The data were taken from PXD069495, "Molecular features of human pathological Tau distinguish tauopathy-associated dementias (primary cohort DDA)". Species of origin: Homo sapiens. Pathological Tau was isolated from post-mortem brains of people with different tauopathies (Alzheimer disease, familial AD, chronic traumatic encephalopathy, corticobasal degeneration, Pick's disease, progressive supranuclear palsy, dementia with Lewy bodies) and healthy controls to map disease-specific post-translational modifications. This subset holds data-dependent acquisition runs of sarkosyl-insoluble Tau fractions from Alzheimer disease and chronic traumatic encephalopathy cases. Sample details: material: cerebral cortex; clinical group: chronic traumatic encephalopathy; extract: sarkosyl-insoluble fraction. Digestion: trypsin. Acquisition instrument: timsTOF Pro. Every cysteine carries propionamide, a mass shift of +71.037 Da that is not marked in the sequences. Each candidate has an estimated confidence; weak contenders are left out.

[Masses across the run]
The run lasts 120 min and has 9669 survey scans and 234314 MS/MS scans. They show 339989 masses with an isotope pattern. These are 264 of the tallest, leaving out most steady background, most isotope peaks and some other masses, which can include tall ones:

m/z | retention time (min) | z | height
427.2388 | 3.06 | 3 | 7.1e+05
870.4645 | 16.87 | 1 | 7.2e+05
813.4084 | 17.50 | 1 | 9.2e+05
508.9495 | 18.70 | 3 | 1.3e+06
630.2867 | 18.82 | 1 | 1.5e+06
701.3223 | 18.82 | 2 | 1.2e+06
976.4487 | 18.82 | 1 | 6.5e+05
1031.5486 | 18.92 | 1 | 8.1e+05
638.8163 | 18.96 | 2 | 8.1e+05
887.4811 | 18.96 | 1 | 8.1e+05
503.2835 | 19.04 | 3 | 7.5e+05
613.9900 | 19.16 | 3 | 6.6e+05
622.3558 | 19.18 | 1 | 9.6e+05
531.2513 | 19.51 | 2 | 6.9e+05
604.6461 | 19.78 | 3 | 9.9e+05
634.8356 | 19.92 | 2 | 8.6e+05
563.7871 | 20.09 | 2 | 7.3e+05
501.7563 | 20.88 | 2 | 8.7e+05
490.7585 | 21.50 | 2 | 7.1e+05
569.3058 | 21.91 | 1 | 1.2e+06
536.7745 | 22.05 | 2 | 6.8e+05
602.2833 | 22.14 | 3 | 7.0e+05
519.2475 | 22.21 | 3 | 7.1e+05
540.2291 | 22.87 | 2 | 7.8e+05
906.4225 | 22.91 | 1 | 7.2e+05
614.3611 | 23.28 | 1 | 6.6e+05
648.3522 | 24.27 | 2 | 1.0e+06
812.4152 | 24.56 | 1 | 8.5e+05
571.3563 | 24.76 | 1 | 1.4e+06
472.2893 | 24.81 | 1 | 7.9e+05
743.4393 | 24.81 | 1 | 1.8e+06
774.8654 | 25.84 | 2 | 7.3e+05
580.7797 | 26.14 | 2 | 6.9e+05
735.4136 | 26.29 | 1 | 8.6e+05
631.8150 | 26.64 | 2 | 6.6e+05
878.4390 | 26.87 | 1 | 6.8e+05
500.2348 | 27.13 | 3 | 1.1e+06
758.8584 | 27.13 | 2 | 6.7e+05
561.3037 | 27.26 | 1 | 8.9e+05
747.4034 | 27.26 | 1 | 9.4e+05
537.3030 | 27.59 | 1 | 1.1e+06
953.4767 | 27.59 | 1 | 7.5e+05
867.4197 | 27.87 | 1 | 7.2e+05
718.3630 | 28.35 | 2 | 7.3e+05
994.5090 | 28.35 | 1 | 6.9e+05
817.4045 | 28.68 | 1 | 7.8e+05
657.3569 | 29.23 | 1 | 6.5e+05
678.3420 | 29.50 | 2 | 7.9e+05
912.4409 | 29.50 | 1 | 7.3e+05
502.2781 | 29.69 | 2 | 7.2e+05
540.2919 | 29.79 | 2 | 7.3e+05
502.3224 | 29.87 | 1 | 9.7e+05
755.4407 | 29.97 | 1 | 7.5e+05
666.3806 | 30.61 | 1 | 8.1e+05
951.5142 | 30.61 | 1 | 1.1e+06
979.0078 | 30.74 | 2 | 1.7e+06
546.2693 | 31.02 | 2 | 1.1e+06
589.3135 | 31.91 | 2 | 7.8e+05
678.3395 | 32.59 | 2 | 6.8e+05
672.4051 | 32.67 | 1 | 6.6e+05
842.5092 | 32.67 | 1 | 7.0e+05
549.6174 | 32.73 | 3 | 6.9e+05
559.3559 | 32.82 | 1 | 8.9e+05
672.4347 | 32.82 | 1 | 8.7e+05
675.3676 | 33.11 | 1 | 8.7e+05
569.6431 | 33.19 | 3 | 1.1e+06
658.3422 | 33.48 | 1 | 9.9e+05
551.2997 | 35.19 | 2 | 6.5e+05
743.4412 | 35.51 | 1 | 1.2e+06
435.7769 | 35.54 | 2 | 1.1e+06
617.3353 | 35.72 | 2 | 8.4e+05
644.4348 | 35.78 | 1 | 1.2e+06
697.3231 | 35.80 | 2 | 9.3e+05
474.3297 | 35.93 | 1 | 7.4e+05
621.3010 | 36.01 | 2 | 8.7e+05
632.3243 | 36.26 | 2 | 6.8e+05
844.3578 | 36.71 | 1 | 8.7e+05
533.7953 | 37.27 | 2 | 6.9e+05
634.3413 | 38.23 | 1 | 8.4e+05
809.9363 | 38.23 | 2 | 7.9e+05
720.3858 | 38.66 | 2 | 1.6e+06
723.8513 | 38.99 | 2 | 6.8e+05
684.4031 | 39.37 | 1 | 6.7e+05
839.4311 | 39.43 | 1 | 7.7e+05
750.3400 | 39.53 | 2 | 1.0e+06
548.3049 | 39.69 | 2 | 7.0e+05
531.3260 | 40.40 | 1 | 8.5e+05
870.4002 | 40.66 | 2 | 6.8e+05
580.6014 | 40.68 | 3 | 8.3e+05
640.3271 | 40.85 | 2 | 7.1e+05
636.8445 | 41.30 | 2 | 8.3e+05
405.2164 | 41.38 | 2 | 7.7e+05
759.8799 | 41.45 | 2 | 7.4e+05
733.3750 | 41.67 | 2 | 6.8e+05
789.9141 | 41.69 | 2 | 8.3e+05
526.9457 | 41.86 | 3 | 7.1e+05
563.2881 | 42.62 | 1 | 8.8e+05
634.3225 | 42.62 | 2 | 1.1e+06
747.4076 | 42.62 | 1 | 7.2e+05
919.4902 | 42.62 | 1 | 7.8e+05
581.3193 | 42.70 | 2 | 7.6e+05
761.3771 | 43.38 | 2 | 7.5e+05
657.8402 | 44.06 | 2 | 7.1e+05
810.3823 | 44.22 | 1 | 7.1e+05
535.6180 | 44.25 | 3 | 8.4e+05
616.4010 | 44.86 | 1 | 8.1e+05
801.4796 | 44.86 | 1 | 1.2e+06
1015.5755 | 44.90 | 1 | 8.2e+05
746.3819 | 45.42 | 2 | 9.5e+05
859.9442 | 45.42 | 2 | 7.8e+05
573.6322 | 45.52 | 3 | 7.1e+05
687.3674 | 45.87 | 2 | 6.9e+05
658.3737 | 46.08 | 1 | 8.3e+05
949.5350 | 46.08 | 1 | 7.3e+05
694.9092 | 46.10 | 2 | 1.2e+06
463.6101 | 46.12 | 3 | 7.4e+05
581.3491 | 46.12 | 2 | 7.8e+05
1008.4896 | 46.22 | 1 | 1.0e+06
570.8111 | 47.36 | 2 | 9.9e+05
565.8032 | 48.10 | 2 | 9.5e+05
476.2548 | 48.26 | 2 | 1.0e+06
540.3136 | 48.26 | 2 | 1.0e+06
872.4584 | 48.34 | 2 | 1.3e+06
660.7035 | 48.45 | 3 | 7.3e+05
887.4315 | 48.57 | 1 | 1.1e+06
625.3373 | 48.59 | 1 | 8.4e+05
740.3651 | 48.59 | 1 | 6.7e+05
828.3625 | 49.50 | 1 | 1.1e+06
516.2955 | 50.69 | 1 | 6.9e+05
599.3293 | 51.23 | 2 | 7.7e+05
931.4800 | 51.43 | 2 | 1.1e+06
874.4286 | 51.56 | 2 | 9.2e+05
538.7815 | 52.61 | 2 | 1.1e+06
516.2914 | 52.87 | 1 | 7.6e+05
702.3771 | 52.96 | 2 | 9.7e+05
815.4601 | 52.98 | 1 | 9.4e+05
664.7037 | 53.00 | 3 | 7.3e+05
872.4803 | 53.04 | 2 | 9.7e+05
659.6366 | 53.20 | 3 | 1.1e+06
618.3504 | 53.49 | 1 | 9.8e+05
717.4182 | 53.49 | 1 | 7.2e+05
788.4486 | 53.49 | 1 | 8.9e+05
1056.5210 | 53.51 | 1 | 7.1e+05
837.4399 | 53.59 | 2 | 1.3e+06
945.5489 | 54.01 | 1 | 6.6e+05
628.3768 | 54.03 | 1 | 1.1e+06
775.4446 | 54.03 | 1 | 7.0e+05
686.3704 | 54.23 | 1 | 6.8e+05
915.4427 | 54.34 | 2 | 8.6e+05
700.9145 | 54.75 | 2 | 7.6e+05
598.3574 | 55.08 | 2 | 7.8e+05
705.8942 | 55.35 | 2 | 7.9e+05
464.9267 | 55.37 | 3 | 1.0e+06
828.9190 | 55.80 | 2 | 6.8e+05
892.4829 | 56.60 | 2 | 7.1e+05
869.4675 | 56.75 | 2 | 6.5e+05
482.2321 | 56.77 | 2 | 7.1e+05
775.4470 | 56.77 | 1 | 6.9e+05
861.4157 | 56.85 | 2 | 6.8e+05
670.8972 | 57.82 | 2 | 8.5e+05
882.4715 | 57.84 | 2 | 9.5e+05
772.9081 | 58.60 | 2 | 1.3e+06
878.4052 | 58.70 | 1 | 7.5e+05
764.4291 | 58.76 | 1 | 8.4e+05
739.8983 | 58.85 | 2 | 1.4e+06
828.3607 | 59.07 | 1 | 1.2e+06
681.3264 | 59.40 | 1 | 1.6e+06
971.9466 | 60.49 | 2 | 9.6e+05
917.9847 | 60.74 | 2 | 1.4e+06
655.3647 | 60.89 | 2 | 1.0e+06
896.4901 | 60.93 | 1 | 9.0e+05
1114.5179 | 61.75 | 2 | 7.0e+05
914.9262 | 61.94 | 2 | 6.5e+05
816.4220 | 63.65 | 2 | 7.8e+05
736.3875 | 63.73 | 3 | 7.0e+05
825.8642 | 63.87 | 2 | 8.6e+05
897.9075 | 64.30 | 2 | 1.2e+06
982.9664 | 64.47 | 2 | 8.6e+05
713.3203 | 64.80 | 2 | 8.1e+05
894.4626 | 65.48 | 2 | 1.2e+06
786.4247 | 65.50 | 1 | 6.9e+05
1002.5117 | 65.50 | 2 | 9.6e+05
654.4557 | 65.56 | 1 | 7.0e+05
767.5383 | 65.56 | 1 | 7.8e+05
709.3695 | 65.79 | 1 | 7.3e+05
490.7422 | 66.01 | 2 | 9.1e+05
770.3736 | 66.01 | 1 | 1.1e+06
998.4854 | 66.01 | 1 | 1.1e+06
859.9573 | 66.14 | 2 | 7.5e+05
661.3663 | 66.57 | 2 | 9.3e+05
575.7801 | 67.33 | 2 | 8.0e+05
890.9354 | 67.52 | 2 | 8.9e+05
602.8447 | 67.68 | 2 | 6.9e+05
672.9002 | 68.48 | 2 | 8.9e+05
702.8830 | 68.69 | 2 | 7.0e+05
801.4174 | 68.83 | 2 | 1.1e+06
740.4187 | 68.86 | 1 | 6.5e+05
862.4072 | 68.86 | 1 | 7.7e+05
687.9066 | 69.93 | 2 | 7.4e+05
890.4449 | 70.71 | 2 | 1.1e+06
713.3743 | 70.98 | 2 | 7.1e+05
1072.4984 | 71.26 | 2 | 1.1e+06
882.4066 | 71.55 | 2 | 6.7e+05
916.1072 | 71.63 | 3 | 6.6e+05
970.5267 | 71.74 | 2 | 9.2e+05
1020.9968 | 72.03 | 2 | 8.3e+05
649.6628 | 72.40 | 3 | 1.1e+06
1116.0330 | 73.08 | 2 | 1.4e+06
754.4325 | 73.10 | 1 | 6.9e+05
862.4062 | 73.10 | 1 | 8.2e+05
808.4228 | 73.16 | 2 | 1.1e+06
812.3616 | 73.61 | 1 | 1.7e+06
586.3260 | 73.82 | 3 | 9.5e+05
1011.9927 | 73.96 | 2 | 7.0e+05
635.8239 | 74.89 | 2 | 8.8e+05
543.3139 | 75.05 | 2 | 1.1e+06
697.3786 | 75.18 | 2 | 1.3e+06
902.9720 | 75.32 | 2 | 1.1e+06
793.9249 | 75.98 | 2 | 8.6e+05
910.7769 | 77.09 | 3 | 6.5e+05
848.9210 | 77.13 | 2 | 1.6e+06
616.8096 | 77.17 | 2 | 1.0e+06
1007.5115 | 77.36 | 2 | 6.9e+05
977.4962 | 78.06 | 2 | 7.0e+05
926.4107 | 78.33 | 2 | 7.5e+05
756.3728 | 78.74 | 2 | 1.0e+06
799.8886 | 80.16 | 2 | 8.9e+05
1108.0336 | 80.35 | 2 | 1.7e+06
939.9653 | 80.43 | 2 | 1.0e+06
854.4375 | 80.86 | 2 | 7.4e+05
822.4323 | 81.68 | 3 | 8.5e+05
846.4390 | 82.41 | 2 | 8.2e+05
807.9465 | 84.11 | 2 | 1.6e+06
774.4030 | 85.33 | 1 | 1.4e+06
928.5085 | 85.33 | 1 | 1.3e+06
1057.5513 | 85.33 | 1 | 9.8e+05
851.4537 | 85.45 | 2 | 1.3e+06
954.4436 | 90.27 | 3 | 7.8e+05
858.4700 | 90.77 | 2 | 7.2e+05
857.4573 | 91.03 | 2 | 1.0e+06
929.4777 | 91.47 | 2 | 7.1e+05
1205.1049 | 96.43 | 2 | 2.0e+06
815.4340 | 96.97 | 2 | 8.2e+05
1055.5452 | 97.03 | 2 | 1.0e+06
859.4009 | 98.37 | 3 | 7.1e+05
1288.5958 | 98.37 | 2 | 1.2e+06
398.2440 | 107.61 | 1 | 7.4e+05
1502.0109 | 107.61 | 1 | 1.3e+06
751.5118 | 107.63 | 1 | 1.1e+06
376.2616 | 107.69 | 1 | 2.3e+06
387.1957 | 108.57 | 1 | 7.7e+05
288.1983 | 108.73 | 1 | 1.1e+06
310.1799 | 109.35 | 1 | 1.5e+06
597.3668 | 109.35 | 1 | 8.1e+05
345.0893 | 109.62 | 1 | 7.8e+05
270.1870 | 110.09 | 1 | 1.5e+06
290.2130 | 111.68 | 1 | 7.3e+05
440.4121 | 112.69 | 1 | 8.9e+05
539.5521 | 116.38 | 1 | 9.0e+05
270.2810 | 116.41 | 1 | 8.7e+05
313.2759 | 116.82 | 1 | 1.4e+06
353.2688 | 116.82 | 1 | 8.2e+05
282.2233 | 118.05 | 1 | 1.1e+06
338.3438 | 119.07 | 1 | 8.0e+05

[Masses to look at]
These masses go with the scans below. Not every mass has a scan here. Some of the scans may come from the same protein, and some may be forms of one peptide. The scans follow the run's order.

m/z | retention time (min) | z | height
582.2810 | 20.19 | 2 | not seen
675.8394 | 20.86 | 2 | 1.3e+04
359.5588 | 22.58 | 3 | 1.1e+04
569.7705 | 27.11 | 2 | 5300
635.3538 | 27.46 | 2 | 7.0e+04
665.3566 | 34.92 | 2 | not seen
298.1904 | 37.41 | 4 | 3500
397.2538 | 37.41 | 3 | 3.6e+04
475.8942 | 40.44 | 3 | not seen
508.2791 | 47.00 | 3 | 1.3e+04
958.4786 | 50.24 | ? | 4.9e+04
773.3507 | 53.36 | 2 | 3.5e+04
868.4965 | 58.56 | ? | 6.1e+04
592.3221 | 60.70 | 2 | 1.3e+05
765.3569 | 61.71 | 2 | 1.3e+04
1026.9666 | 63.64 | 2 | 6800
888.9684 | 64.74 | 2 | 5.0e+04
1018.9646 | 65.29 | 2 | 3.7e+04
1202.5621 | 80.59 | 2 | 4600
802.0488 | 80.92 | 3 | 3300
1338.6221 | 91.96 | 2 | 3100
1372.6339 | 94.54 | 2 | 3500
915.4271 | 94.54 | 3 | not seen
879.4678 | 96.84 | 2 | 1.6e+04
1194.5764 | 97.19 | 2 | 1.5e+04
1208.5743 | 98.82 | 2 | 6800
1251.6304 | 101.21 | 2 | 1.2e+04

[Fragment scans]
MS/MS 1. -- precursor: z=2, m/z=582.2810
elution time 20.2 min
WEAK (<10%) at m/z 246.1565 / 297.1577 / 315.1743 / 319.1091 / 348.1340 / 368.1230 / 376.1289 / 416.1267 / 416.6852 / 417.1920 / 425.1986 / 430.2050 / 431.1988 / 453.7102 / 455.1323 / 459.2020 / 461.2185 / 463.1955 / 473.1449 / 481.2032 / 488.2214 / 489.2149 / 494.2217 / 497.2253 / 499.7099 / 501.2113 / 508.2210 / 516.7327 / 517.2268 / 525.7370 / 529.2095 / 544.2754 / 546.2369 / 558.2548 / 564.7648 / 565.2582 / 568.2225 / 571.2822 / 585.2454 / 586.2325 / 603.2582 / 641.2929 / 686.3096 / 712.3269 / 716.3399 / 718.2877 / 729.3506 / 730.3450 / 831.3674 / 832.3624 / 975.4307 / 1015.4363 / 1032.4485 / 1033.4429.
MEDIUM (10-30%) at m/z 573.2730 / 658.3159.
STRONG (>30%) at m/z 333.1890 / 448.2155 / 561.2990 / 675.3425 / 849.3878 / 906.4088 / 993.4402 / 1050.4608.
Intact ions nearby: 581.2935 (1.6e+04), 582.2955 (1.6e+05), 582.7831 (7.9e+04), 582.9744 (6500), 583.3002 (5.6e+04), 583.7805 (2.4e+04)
What each peak is: nothing assigned
Putative peptide: unknown

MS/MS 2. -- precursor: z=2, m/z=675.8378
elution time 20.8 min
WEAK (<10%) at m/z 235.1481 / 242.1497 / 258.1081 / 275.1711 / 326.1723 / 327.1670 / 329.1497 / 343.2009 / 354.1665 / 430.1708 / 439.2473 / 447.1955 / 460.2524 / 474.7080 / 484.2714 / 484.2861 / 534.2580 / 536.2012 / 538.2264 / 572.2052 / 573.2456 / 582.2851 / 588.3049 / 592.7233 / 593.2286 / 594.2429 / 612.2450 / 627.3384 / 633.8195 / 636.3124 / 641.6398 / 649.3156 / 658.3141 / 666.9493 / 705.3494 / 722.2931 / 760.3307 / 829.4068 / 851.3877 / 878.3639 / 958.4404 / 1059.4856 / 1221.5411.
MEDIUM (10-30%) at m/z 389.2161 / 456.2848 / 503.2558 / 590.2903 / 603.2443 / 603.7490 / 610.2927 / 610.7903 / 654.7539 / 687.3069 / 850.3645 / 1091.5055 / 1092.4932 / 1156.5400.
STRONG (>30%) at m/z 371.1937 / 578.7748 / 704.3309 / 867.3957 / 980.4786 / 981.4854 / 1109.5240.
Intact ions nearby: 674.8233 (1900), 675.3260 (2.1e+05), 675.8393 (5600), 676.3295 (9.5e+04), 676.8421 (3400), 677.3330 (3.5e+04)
What each peak is: 275.17 y2 +QK, 389.22 y3 +N, 503.26 y4 +N, 590.29 y5 +S, 704.33 y6 +N, 867.40 y7 +Y, 980.48 y8 +I, 1109.52 y9 +E, 242.15 b2 +LQ, 371.19 b3 +E, 484.27 b4 +I, 687.31 y6-NH3, 850.36 y7-NH3, 1091.51 y9-H2O, 1092.49 y9-NH3, 610.29 y10-H2O 2+, 354.17 b3-NH3, 1059.49 b9-NH3, 343.20 a3, 456.28 a4, 258.11 int. QE, 430.17 int. NSNN, 534.26 int. QEIY, 610.79 y10-H2O 2+ iso1, 981.49 y8 iso1
Putative peptide: LQEIYNSNNQK
Confidence in the match: confident

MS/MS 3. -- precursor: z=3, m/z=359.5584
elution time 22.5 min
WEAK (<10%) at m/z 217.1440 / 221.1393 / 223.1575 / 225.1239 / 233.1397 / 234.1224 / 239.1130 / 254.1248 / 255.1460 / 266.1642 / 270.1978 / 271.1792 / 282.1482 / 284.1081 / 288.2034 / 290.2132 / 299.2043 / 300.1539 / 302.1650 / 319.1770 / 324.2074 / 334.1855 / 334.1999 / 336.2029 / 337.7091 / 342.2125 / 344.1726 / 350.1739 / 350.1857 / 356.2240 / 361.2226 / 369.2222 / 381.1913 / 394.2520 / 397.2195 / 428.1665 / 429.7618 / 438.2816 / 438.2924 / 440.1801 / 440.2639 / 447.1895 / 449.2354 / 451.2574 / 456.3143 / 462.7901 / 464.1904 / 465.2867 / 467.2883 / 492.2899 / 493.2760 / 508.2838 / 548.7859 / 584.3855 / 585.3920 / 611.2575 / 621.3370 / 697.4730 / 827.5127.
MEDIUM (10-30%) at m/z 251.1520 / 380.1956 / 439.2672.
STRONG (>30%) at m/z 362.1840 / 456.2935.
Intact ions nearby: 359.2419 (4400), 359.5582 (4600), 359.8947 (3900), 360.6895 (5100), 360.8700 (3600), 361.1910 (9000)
What each peak is: 288.20 y2 +IR, 456.29 y4 +PA, 584.39 y5 +K, 697.47 y6 +I, 251.15 b2 +HL, 380.20 b3 +E, 493.28 b4 +I, 271.18 y2-NH3, 342.21 y3-NH3, 438.28 y4-H2O, 439.27 y4-NH3, 233.14 b2-H2O, 362.18 b3-H2O, 223.16 a2
Putative peptide: HLEIKPAIR
Confidence in the match: confident

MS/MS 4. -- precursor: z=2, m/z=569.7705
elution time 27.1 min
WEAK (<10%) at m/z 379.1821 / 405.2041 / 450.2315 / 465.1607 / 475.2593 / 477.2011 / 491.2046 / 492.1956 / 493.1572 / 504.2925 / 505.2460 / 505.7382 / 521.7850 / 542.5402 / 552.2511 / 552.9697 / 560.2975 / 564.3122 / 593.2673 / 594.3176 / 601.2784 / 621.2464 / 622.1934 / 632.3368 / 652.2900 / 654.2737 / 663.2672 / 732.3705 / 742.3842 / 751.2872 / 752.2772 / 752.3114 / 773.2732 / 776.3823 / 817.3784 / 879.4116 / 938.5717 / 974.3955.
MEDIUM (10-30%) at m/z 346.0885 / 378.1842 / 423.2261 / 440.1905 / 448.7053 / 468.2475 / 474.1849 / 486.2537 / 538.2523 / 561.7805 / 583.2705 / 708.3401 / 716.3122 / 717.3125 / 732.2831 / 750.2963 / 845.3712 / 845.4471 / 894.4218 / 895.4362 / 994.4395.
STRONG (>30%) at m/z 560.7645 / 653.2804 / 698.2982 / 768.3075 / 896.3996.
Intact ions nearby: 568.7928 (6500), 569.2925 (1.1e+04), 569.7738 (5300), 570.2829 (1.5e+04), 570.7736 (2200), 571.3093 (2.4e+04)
What each peak is: 423.23 y3 +FEK, 538.25 y4 +D, 653.28 y5 +D, 768.31 y6 +D, 896.40 y7 +K, 448.71 y7 2+, 505.25 y8 2+ +L, 486.25 b4, 601.28 b5 +D, 716.31 b6 +D, 750.30 y6-H2O, 751.29 y6-NH3, 440.19 y7-NH3 2+, 468.25 b4-H2O, 583.27 b5-H2O, 698.30 b6-H2O, 845.37 b7-H2O, 560.76 prec-H2O 2+, 346.09 int. DDD, 474.18 int. KDDD, 493.16 int. DDDF
Putative peptide: ELKDDDFEK
Confidence in the match: confident

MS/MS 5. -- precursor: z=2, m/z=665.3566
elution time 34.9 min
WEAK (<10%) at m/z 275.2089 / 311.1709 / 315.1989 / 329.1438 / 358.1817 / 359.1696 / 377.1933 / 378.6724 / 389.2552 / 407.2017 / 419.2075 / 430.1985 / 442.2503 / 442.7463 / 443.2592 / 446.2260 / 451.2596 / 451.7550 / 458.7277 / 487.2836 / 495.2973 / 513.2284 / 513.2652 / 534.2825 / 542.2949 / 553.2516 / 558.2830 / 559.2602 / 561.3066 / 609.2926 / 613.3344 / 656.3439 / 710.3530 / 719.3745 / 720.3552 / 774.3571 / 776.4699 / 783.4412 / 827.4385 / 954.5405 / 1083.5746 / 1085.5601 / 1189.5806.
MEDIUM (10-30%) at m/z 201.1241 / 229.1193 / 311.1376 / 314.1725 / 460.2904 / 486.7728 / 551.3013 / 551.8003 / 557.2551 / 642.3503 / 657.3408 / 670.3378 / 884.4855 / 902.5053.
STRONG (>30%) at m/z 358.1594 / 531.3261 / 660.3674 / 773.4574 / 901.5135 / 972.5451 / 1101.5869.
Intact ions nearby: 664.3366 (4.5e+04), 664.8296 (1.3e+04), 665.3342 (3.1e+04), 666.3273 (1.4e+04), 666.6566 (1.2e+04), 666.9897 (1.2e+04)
What each peak is: 531.33 y4, 660.37 y5 +E, 773.46 y6 +L, 901.51 y7 +Q, 451.26 y7 2+, 972.55 y8 +A, 486.77 y8 2+, 1101.59 y9 +E, 551.30 y9 2+, 229.12 b2 +EV, 358.16 b3 +E, 557.26 b5 +AQ, 670.34 b6 +L, 642.35 y5-H2O, 884.49 y7-NH3, 442.25 y7-H2O 2+, 442.75 y7-NH3 2+, 954.54 y8-H2O, 1083.57 y9-H2O, 542.29 y9-H2O 2+, 201.12 a2, 656.34 prec-H2O 2+, 311.14 int. EAQ-H2O, 329.14 int. EAQ, 551.80 y9 2+ iso1
Putative peptide: EVEAQLEEVRK
Confidence in the match: confident

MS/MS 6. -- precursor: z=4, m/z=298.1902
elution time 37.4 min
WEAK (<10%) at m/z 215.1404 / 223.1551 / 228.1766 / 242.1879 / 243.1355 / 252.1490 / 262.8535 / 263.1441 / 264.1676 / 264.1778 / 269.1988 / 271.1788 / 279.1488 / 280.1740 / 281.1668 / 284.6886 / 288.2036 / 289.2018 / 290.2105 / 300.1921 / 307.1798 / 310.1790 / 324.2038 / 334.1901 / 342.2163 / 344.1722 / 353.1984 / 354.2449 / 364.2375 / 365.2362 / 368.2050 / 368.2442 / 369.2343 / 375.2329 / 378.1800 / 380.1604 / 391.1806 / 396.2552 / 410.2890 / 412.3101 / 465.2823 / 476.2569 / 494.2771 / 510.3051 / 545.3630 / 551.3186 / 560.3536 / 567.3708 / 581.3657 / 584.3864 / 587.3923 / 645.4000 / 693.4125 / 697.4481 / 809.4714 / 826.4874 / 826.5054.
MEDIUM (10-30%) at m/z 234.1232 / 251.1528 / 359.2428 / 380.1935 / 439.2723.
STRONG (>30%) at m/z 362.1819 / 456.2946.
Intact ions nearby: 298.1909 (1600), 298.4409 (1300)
Relative to scan 3, this peptide measures about 113.08 Da heavier. The peaks in common include scan 3's y2, y4 and y5. Moved by the same mass: that scan's b2 to 364.24 (b3 here).
What each peak is: 288.20 y2 +IR, 359.24 y3 +A, 456.29 y4 +P, 584.39 y5 +K, 826.51 y7 +EI, 251.15 b2 +IH, 364.24 b3 +L, 271.18 y2-NH3, 342.22 y3-NH3, 439.27 y4-NH3, 567.37 y5-NH3, 223.16 a2, 215.14 int. LE-CO, 242.19 int. IK, 243.14 int. LE, 362.18 int. HLE-H2O, 380.19 int. HLE
Putative peptide: IHLEIKPAIR
Confidence in the match: confident

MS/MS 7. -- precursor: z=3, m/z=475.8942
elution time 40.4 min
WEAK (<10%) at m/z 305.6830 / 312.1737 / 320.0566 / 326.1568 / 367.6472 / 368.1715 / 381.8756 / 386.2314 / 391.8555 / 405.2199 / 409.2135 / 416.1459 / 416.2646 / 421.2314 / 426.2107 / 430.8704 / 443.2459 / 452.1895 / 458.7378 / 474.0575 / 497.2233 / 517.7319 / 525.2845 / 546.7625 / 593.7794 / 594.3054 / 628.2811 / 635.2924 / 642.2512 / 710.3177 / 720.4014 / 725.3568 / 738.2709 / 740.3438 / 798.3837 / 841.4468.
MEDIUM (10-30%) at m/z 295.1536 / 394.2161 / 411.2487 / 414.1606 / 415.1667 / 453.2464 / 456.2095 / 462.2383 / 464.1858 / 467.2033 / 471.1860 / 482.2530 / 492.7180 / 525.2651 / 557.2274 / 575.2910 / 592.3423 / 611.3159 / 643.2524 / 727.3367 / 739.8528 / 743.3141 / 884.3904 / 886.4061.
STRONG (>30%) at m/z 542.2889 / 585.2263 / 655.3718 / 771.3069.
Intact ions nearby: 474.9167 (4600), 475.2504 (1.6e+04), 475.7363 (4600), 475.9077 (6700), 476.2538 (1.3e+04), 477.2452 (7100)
What each peak is: 312.17 y2 +HR, 411.25 y3 +V, 542.29 y4 +M, 655.37 y5 +L, 841.45 y6 +W, 421.23 y6 2+, 414.16 b4, 471.19 b5 +G, 585.23 b6 +N, 771.31 b7 +W, 884.39 b8 +L, 295.15 y2-NH3, 394.22 y3-NH3, 525.27 y4-NH3, 743.31 a7
Putative peptide: QT(-18.01)SDGNWLMVHR
Confidence in the match: doubtful
Also possible: QTS(-18.01)DGNWLMVHR (doubtful); QTSD(-18.01)GNWLMVHR (doubtful)
Localization is not certain.

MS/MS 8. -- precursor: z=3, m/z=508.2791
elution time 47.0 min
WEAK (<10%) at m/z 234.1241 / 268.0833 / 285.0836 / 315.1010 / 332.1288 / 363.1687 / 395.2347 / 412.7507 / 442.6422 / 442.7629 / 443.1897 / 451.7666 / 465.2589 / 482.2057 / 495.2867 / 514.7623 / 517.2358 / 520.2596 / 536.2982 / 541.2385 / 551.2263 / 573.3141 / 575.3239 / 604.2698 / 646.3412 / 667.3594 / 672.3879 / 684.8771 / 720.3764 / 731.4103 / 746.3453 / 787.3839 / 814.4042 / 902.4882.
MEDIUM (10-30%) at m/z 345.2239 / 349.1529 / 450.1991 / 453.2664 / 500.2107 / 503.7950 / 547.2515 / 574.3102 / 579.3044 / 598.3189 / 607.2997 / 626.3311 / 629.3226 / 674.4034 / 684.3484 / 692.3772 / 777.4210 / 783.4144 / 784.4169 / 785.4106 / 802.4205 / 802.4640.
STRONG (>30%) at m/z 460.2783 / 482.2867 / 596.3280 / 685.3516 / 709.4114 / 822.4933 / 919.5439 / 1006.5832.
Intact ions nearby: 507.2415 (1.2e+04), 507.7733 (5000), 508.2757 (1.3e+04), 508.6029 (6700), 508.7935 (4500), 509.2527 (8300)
What each peak is: 345.22 y3 +VAR, 482.29 y4 +H, 596.33 y5 +N, 709.41 y6 +I, 822.49 y7 +I, 919.54 y8 +P, 460.28 y8 2+, 1006.58 y9 +S, 503.80 y9 2+, 684.88 y12 2+ +TNF, 517.24 b5, 604.27 b6 +S, 814.40 b8 +PI, 465.26 y4-NH3, 579.30 y5-NH3, 692.38 y6-NH3, 451.77 y8-NH3 2+, 495.29 y9-NH3 2+, 500.21 b5-NH3, 349.15 int. NFS, 363.17 int. TNF, 450.20 int. TNFS, 547.25 int. PTNFS, 674.40 int. PIINHV
Putative peptide: GPTNFSPIINHVAR
Confidence in the match: confident

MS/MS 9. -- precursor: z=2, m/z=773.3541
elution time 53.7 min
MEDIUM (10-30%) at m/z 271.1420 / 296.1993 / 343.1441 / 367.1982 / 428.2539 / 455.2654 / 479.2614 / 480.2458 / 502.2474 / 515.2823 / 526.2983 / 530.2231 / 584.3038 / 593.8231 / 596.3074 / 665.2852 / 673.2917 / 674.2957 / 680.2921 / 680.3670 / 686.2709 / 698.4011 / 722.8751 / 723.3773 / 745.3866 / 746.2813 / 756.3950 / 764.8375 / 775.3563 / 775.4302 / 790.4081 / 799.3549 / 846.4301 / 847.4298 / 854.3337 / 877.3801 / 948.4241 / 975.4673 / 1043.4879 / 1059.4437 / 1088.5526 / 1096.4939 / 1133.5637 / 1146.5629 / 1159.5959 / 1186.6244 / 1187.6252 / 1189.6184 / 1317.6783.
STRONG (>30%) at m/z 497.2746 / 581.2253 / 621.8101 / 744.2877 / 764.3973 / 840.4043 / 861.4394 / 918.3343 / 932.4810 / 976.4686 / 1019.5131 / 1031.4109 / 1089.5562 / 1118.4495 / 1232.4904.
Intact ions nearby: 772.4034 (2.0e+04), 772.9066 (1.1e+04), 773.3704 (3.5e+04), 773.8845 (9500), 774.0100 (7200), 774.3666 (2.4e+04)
What each peak is: 581.23 y5, 744.29 y6 +Y, 918.33 y7 +C, 1031.41 y8 +L, 1118.45 y9 +S, 1232.49 y10 +N, 673.29 y11 2+ +L, 428.25 b4, 515.28 b5 +S, 680.29 y6-CH4SO, 854.33 y7-CH4SO, 296.20 b3-H2O, 497.27 b5-H2O, 764.84 prec-NH3 2+
Putative peptide: ISLNSLCYGDM(+15.99)DK
Confidence in the match: confident
Another precursor seems to contribute: AQALAIETEAELQR (2+, m/z 771.91): 271.14 b3, 745.39 y6, 846.43 y7, 1088.55 y9, 1159.60 y10

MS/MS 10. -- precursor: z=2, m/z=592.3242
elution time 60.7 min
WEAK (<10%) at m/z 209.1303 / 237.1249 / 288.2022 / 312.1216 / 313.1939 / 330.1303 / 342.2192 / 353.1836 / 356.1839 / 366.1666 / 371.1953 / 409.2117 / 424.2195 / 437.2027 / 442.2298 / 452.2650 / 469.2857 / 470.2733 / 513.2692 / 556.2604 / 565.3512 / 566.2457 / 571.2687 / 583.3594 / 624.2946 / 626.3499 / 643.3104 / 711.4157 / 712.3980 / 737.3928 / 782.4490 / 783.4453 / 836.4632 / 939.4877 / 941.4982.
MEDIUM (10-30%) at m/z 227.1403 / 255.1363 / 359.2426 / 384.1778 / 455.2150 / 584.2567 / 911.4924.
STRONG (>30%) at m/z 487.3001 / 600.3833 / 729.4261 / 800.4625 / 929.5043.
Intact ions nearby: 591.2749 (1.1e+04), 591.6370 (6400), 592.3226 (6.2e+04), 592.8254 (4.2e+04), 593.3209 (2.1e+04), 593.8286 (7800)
What each peak is: 288.20 y2 +LR, 729.43 y6, 800.46 y7 +A, 929.50 y8 +E, 255.14 b2 +(+26.02)-DL, 384.18 b3 +E, 455.22 b4 +A, 470.27 y4-H2O, 711.42 y6-H2O, 712.40 y6-NH3, 782.45 y7-H2O, 783.45 y7-NH3, 911.49 y8-H2O, 237.12 b2-H2O, 366.17 b3-H2O, 437.20 b4-H2O, 227.14 a2, 356.18 a3, 442.23 int. EALQ
Putative peptide: (+26.02)-DLEALQAELR
Confidence in the match: doubtful

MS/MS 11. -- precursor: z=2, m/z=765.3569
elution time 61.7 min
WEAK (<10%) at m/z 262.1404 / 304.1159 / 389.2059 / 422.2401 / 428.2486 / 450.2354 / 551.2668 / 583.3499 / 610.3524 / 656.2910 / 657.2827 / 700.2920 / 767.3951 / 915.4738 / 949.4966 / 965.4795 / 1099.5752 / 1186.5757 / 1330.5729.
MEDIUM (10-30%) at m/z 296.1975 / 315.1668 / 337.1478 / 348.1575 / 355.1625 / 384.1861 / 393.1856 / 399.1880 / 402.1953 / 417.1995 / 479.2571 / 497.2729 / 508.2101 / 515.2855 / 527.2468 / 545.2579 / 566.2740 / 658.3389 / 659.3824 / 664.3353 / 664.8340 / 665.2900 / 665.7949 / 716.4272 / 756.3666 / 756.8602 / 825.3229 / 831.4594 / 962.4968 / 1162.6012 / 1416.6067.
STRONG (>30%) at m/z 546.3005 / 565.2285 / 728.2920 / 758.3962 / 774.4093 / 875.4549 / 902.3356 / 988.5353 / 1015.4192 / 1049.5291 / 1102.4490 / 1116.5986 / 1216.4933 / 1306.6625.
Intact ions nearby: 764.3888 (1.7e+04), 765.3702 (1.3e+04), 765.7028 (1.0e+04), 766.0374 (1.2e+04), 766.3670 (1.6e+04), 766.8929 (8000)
Against scan 9, the neutral mass is about 15.99 Da lighter. Shared peaks include scan 9's b4 and b5. Moved by the same mass: scan 9's y5 to 565.23, y6 to 728.29, y7 to 902.34, y8 to 1015.42, y9 to 1102.45.
What each peak is: 262.14 y2 +DK, 393.19 y3 +M, 508.21 y4 +D, 565.23 y5 +G, 728.29 y6 +Y, 902.34 y7 +C, 1015.42 y8 +L, 1102.45 y9 +S, 1216.49 y10 +N, 665.29 y11 2+ +L, 1416.61 y12 +S, 428.25 b4, 515.29 b5 +S, 965.48 b8 +LCY, 656.29 y11-H2O 2+, 700.29 y12-NH3 2+, 296.20 b3-H2O, 497.27 b5-H2O, 610.35 b6-H2O, 315.17 int. SLN, 402.20 int. SLNS, 665.79 y11 2+ iso1
Putative peptide: ISLNSLCYGDMDK
Confidence in the match: confident

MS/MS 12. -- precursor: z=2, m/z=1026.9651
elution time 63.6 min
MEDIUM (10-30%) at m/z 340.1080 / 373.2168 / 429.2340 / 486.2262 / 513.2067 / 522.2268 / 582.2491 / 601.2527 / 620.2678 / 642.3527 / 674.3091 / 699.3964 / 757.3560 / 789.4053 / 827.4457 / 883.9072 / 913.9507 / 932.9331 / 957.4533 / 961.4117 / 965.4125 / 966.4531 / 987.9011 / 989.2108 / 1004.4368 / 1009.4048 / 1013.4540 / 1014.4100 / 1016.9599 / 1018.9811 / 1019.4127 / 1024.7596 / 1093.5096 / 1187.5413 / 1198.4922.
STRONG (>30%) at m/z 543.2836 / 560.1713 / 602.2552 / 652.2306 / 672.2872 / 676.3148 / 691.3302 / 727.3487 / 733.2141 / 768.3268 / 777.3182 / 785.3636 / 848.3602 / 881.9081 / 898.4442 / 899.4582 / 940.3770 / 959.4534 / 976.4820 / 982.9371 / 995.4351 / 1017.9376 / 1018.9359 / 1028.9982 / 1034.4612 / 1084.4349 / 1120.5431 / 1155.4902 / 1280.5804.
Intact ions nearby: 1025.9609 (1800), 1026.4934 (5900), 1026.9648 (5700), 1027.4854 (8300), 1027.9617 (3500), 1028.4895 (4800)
What each peak is: 848.36 y7, 1155.49 y10 +GSY, 691.33 y12 2+ +LL, 486.23 b4, 601.25 b5 +D, 672.29 b6 +A, 785.36 b7 +L, 898.44 b8 +L, 961.41 y17-H2O 2+, 768.33 b7-NH3, 1187.54 b11-H2O, 1017.94 prec-H2O 2+
Putative peptide: LDQEDALLGSYP(+15.99)VDDGCR
Confidence in the match: doubtful

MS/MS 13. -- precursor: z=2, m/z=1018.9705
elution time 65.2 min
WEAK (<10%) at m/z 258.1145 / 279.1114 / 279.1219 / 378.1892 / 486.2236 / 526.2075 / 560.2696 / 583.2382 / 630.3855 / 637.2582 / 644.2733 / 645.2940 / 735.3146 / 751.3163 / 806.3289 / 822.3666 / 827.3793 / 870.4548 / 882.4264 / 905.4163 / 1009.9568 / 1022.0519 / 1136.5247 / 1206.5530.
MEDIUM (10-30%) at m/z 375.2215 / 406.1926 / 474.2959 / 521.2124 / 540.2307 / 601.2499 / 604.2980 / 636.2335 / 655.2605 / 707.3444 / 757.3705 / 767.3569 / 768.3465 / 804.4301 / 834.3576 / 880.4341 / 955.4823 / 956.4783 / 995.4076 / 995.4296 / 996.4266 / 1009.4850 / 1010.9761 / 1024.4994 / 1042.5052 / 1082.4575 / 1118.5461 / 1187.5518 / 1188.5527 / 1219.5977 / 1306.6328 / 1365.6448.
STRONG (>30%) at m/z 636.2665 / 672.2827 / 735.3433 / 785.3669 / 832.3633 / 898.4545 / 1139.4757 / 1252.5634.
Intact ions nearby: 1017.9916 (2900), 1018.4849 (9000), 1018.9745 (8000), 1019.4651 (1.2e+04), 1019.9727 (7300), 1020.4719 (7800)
What each peak is: 406.19 y3 +GCR, 521.21 y4 +D, 636.23 y5 +D, 735.31 y6 +V, 832.36 y7 +P, 995.43 y8 +Y, 1082.46 y9 +S, 1139.48 y10 +G, 1252.56 y11 +L, 1365.64 y12 +L, 486.22 b4, 601.25 b5 +D, 672.28 b6 +A, 785.37 b7 +L, 898.45 b8 +L, 955.48 b9 +G, 1042.51 b10 +S, 583.24 b5-H2O, 655.26 b6-NH3, 767.36 b7-H2O, 768.35 b7-NH3, 880.43 b8-H2O, 1024.50 b10-H2O, 1187.55 b11-H2O, 1188.55 b11-NH3, 757.37 a7, 870.45 a8, 1009.96 prec-H2O 2+, 956.48 b9 iso1
Putative peptide: LDQEDALLGSYPVDDGCR
Confidence in the match: confident

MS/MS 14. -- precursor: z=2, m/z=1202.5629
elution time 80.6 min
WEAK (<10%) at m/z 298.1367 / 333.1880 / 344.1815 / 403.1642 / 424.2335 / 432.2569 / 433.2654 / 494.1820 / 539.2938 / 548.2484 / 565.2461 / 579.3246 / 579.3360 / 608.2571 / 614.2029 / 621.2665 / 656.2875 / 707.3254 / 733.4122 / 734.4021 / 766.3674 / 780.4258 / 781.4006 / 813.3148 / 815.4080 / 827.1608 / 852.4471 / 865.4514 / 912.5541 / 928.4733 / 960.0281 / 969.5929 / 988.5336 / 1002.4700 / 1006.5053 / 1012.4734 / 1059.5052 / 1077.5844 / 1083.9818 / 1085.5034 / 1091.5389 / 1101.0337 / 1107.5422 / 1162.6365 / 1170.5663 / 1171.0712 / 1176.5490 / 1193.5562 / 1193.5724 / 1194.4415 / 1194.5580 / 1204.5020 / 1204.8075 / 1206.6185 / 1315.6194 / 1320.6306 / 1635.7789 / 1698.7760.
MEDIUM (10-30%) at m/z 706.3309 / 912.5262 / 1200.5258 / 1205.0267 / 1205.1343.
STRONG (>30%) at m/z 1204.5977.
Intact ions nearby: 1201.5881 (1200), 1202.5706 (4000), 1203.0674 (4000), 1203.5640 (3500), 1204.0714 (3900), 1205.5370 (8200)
What each peak is: 333.19 y3 +GTR, 432.26 y4 +V, 579.32 y5 +F, 1085.50 y10, 1200.53 y11 +D, 403.16 b3 +LCD, 1204.60 b11, 1170.57 prec-CH4SO 2+, 1193.56 prec-H2O 2+, 1171.07 prec-CH4SO 2+ iso1
Putative peptide: LCDFGVSGQLIDSM(+15.99)ANSFVGTR
Confidence in the match: fairly confident

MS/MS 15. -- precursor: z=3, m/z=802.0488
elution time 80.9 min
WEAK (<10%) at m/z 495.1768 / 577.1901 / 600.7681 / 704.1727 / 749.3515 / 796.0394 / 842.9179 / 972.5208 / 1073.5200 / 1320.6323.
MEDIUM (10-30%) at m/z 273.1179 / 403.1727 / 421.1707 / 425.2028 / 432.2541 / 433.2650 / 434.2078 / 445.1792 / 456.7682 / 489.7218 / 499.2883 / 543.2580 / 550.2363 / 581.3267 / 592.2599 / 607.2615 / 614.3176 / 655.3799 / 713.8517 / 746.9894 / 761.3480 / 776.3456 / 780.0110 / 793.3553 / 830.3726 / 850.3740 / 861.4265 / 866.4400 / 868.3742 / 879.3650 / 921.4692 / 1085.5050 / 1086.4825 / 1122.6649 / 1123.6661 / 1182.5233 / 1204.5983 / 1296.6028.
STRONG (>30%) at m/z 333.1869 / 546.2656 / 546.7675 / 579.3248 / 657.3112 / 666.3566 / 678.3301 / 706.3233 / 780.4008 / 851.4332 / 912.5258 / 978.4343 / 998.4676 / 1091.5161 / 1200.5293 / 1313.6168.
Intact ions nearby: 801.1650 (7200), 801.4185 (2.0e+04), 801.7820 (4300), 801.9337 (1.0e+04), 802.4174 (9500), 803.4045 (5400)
Same neutral mass as scan 14, at another charge and at about the same time. Shared peaks include scan 14's b11, y3, y4, y5, y10 and y11.
What each peak is: 333.19 y3 +GTR, 432.25 y4 +V, 579.32 y5 +F, 666.36 y6 +S, 780.40 y7 +N, 851.43 y8 +A, 998.47 y9 +M(+15.99), 1085.51 y10 +S, 543.26 y10 2+, 1200.53 y11 +D, 600.77 y11 2+, 1313.62 y12 +I, 657.31 y12 2+, 713.85 y13 2+ +L, 550.24 b4, 607.26 b5 +G, 706.32 b6 +V, 793.36 b7 +S, 850.37 b8 +G, 978.43 b9 +Q, 1091.52 b10 +L, 1204.60 b11 +I, 1182.52 y11-H2O, 592.26 y11-NH3 2+, 1296.60 y12-NH3, 1073.52 b10-H2O, 678.33 a6, 796.04 prec-H2O 3+, 273.12 int. SGQ
Putative peptide: LCDFGVSGQLIDSM(+15.99)ANSFVGTR
Confidence in the match: confident

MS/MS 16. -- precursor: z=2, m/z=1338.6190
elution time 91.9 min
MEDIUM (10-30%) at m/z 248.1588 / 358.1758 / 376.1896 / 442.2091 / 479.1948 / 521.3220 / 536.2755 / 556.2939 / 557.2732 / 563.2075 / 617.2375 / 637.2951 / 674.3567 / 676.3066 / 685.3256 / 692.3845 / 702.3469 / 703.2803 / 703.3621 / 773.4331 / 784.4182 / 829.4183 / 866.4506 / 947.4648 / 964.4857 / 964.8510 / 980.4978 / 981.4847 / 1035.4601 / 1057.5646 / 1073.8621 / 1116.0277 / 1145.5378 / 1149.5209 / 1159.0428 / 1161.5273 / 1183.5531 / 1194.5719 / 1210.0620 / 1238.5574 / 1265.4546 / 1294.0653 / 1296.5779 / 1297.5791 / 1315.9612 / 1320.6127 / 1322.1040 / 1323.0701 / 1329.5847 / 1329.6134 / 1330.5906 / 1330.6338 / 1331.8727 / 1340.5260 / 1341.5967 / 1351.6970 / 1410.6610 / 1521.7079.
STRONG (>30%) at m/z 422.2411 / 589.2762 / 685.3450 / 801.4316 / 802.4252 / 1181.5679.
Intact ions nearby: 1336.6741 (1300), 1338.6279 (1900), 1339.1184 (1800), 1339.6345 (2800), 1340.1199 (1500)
What each peak is: nothing assigned
Putative peptide: no peptide assigned

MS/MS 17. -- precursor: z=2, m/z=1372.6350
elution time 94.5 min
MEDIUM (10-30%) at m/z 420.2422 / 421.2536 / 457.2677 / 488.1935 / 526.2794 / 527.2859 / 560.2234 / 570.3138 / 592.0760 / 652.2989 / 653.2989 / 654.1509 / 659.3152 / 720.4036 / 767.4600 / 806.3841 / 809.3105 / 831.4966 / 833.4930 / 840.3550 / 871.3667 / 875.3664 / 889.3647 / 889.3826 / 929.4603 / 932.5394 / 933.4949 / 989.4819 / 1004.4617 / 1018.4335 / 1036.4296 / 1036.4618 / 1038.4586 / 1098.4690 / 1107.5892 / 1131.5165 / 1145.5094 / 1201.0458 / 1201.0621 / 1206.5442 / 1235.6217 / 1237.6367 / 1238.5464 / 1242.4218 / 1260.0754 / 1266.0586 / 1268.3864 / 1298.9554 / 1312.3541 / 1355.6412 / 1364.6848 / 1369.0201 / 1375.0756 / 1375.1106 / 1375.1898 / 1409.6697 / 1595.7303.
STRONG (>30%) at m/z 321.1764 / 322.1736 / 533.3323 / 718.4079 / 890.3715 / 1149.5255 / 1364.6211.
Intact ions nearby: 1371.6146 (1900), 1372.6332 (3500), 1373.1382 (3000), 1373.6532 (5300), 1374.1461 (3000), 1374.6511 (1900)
What each peak is: 321.18 y3 +SSK, 420.24 y4 +V, 533.33 y5 +I, 718.41 y7 +GQ, 831.50 y8 +L, 932.54 y9 +T, 1235.62 y11 +EC, 1409.67 y12 +C, 1595.73 y14 +GE, 1201.05 y21 2+, 457.27 b4, 659.32 b6 +SD, 889.38 b8 +DD, 1036.46 b9 +F, 1149.53 b10 +L, 1206.54 b11 +G, 526.28 b5-H2O, 871.37 b8-H2O, 1018.43 b9-H2O, 1131.52 b10-H2O
Putative peptide: TIELSDDDFLGECECTLGQIVSSK
Confidence in the match: confident

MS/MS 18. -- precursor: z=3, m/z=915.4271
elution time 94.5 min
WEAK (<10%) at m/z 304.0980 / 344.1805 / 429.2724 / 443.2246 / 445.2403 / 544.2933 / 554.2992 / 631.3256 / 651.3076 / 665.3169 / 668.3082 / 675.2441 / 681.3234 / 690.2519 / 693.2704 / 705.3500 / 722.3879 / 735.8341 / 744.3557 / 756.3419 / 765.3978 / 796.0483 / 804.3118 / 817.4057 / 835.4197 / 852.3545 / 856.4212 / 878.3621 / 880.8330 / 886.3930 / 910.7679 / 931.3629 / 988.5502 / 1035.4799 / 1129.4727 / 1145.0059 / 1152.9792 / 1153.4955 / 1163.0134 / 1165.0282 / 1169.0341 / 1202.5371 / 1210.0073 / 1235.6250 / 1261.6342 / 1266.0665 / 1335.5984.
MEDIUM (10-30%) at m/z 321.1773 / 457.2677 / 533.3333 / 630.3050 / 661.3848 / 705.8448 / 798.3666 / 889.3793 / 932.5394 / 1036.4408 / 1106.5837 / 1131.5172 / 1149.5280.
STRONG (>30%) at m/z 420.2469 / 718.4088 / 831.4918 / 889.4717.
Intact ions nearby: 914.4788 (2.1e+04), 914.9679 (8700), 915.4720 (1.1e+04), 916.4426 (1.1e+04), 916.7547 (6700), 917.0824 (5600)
The same neutral mass as scan 17, at another charge and at about the same time. Recurring here: scan 17's b10, y3, y4, y5, y7, y8, y9 and y11.
What each peak is: 321.18 y3 +SSK, 420.25 y4 +V, 533.33 y5 +I, 661.38 y6 +Q, 718.41 y7 +G, 831.49 y8 +L, 932.54 y9 +T, 1106.58 y10 +C, 1235.63 y11 +E, 705.35 y12 2+ +C, 798.37 y14 2+ +GE, 344.18 b3 +TIE, 457.27 b4 +L, 544.29 b5 +S, 889.38 b8 +DDD, 1036.44 b9 +F, 1149.53 b10 +L, 1335.60 b12 +GE, 756.34 b7-H2O, 1131.52 b10-H2O, 429.27 a4, 304.10 int. EC
Putative peptide: TIELSDDDFLGECECTLGQIVSSK
Confidence in the match: confident

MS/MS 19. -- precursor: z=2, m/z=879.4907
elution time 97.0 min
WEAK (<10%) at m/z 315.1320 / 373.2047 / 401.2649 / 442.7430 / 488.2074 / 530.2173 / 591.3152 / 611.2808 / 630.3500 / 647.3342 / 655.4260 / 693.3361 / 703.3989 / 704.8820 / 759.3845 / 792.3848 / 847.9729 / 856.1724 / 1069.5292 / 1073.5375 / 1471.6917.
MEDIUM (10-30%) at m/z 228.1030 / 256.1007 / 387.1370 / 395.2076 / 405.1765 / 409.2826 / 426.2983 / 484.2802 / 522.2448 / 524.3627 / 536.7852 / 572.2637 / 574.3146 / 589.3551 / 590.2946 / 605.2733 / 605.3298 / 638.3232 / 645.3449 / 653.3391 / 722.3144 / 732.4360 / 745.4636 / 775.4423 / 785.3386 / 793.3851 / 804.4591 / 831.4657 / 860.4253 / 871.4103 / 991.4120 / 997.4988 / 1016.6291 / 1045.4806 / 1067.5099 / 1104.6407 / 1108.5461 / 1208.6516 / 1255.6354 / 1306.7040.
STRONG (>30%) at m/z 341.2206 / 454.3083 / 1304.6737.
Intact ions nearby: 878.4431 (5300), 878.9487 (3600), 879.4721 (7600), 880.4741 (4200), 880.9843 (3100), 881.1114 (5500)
What each peak is: 589.36 y5, 703.40 y6 +N, 1108.55 y9 +EEF, 1304.67 y11 +PV, 341.22 b3 +IIN, 454.31 b4 +L
Putative peptide: IINLPVEEFNELLSK
Confidence in the match: fairly confident

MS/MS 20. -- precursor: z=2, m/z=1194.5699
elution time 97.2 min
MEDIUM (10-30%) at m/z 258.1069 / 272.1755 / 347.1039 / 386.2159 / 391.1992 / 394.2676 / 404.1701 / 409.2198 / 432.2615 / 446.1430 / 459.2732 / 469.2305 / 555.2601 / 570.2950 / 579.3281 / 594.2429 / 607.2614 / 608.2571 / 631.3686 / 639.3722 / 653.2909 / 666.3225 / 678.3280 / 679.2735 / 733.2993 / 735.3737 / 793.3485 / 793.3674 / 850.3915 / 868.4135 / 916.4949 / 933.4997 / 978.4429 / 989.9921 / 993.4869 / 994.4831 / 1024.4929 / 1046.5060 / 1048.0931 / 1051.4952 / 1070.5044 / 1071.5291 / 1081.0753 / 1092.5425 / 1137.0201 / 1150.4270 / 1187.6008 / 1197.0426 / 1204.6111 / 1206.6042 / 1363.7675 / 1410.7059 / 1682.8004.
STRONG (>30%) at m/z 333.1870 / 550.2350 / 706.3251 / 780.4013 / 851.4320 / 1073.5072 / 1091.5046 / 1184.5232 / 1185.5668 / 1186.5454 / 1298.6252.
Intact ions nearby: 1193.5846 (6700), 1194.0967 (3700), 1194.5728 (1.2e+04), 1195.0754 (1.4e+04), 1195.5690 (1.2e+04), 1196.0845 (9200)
Compared with scan 14, the neutral mass is about 15.99 Da lighter. The peaks in common include scan 14's b11, y3, y4 and y5. Moved by the same mass: scan 14's y11 to 1184.52.
What each peak is: 333.19 y3 +GTR, 432.26 y4 +V, 579.33 y5 +F, 780.40 y7 +NS, 851.43 y8 +A, 1184.52 y11 +DSM, 1410.71 y13 +LI, 1682.80 y16 +SGQ, 993.49 y19 2+ +FGV, 550.24 b4, 607.26 b5 +G, 706.33 b6 +V, 793.35 b7 +S, 850.39 b8 +G, 978.44 b9 +Q, 1091.50 b10 +L, 1204.61 b11 +I, 1051.50 y10-H2O, 1073.51 b10-H2O, 678.33 a6, 1185.57 prec-H2O 2+, 391.20 int. FGVS
Putative peptide: LCDFGVSGQLIDSMANSFVGTR
Confidence in the match: confident

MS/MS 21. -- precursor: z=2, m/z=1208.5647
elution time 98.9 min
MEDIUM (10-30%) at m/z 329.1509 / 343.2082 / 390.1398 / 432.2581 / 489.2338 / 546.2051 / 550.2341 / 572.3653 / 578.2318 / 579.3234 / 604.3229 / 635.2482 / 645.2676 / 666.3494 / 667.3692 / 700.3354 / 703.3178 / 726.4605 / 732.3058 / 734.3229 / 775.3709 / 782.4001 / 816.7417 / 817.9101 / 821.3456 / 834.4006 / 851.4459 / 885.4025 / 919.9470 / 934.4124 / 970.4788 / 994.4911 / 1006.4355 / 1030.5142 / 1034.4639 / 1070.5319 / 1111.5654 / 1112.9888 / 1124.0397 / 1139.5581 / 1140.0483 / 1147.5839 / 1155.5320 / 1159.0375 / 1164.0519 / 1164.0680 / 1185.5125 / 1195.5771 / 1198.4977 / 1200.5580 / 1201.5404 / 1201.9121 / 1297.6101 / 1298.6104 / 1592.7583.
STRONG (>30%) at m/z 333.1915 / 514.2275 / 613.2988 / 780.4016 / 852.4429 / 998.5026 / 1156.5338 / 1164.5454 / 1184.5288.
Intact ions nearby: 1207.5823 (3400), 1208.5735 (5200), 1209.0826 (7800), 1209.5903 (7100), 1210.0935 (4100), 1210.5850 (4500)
Compared with scan 20, this peptide measures about 27.99 Da heavier. The peaks in common include that scan's y3, y4, y5, y7, y8 and y11. Shifted by that mass: scan 20's b4 to 578.23, b5 to 635.25, b6 to 734.32, b7 to 821.35, b9 to 1006.44.
What each peak is: 333.19 y3 +GTR, 432.26 y4 +V, 579.32 y5 +F, 666.35 y6 +S, 780.40 y7 +N, 851.45 y8 +A, 1184.53 y11 +DSM, 1297.61 y12 +I, 919.95 y18 2+, 578.23 b4, 635.25 b5 +G, 734.32 b6 +V, 821.35 b7 +S, 1006.44 b9 +GQ, 834.40 y8-NH3, 550.23 a4
Putative peptide: (+27.99)-LCDFGVSGQLIDSMANSFVGTR
Confidence in the match: fairly confident

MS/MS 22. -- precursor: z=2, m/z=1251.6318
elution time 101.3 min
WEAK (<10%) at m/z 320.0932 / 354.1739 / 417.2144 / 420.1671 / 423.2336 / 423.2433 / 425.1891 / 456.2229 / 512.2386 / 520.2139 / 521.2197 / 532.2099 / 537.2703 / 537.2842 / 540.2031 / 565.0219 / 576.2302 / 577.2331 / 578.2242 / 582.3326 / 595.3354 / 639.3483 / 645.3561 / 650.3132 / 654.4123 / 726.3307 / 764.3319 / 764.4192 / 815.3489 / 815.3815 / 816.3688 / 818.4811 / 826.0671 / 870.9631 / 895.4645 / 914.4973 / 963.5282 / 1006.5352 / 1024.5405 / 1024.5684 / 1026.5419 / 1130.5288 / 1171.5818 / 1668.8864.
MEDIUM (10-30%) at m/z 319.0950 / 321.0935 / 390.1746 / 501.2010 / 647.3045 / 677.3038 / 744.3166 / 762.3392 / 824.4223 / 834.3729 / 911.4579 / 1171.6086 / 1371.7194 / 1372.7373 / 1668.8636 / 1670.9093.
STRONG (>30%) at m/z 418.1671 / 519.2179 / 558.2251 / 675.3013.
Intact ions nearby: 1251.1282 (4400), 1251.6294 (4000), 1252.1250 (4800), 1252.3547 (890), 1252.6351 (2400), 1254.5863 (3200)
What each peak is: 423.23 y3 +TFR, 537.28 y4 +N, 824.42 y7 +SSL, 911.46 y8 +S, 1024.54 y9 +I, 1171.61 y10 +F, 1371.72 y12 +TV, 1668.89 y15 +PTV, 963.53 y18 2+ +VSA, 320.09 b2 +(+43.01)-M(+15.99)E, 520.21 b4 +VT, 577.23 b5 +G, 834.37 b8 +VSA, 1006.54 y9-H2O, 816.37 b8-H2O
Putative peptide: (+43.01)-M(+15.99)EVTGVSAPTVTVFISSSLNTFR
Confidence in the match: fairly confident

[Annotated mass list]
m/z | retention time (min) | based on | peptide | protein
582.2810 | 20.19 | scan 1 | not assigned | -
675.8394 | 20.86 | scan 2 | LQEIYNSNNQK | FGG
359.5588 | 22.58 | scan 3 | HLEIKPAIR | MAP2K1 (or a close relative)
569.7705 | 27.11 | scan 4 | ELKDDDFEK | MAP2K1
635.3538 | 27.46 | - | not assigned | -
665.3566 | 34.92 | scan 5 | EVEAQLEEVRK | FAM184B
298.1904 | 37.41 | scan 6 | IHLEIKPAIR | MAP2K1 (or a close relative)
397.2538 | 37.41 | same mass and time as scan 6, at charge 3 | IHLEIKPAIR | MAP2K1 (or a close relative)
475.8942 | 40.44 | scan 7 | QT(-18.01)SDGNWLMVHR (site uncertain) | CPNE3
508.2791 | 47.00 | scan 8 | GPTNFSPIINHVAR | CPNE3
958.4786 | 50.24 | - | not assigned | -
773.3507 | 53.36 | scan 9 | ISLNSLCYGDM(+15.99)DK | CPNE3
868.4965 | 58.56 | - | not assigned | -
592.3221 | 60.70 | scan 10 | (+26.02)-DLEALQAELR (only a guess) | FAM184B, if the peptide is right
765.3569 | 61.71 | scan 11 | ISLNSLCYGDMDK | CPNE3
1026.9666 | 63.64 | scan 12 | LDQEDALLGSYP(+15.99)VDDGCR (only a guess) | TBCB, if the peptide is right
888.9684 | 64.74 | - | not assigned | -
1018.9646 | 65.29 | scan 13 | LDQEDALLGSYPVDDGCR | TBCB
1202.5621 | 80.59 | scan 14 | LCDFGVSGQLIDSM(+15.99)ANSFVGTR | MAP2K1 (or a close relative)
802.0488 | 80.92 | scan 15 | LCDFGVSGQLIDSM(+15.99)ANSFVGTR | MAP2K1 (or a close relative)
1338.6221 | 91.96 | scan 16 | not assigned | -
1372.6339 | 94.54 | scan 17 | TIELSDDDFLGECECTLGQIVSSK | CPNE3
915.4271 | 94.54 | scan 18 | TIELSDDDFLGECECTLGQIVSSK | CPNE3
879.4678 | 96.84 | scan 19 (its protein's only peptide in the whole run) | IINLPVEEFNELLSK | NFE2L1 (rests on one peptide)
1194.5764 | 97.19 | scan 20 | LCDFGVSGQLIDSMANSFVGTR | MAP2K1 (or a close relative)
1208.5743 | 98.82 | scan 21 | (+27.99)-LCDFGVSGQLIDSMANSFVGTR | MAP2K1 (or a close relative)
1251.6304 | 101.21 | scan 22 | (+43.01)-M(+15.99)EVTGVSAPTVTVFISSSLNTFR | TBCB

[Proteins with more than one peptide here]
- Scans 3, 4, 6, 14, 15, 20 and 21: 4 peptides of Dual specificity mitogen-activated protein kinase kinase 1 (MAP2K1, Q02750). These scans cover residues 62-70, 99-108 and 206-227 of its 393 residues. 3 of the peptides could also come from a close relative.
- Scans 7, 8, 9, 11, 17 and 18: 4 peptides of Copine-3 (CPNE3, O75131). These scans cover residues 86-109, 168-179, 196-208 and 393-406 of its 537 residues.
- Scans 13 and 22: 2 peptides of Tubulin-folding cofactor B (TBCB, Q99426). These scans cover residues 1-23 and 67-84 of its 244 residues. Scan 12 may belong here too.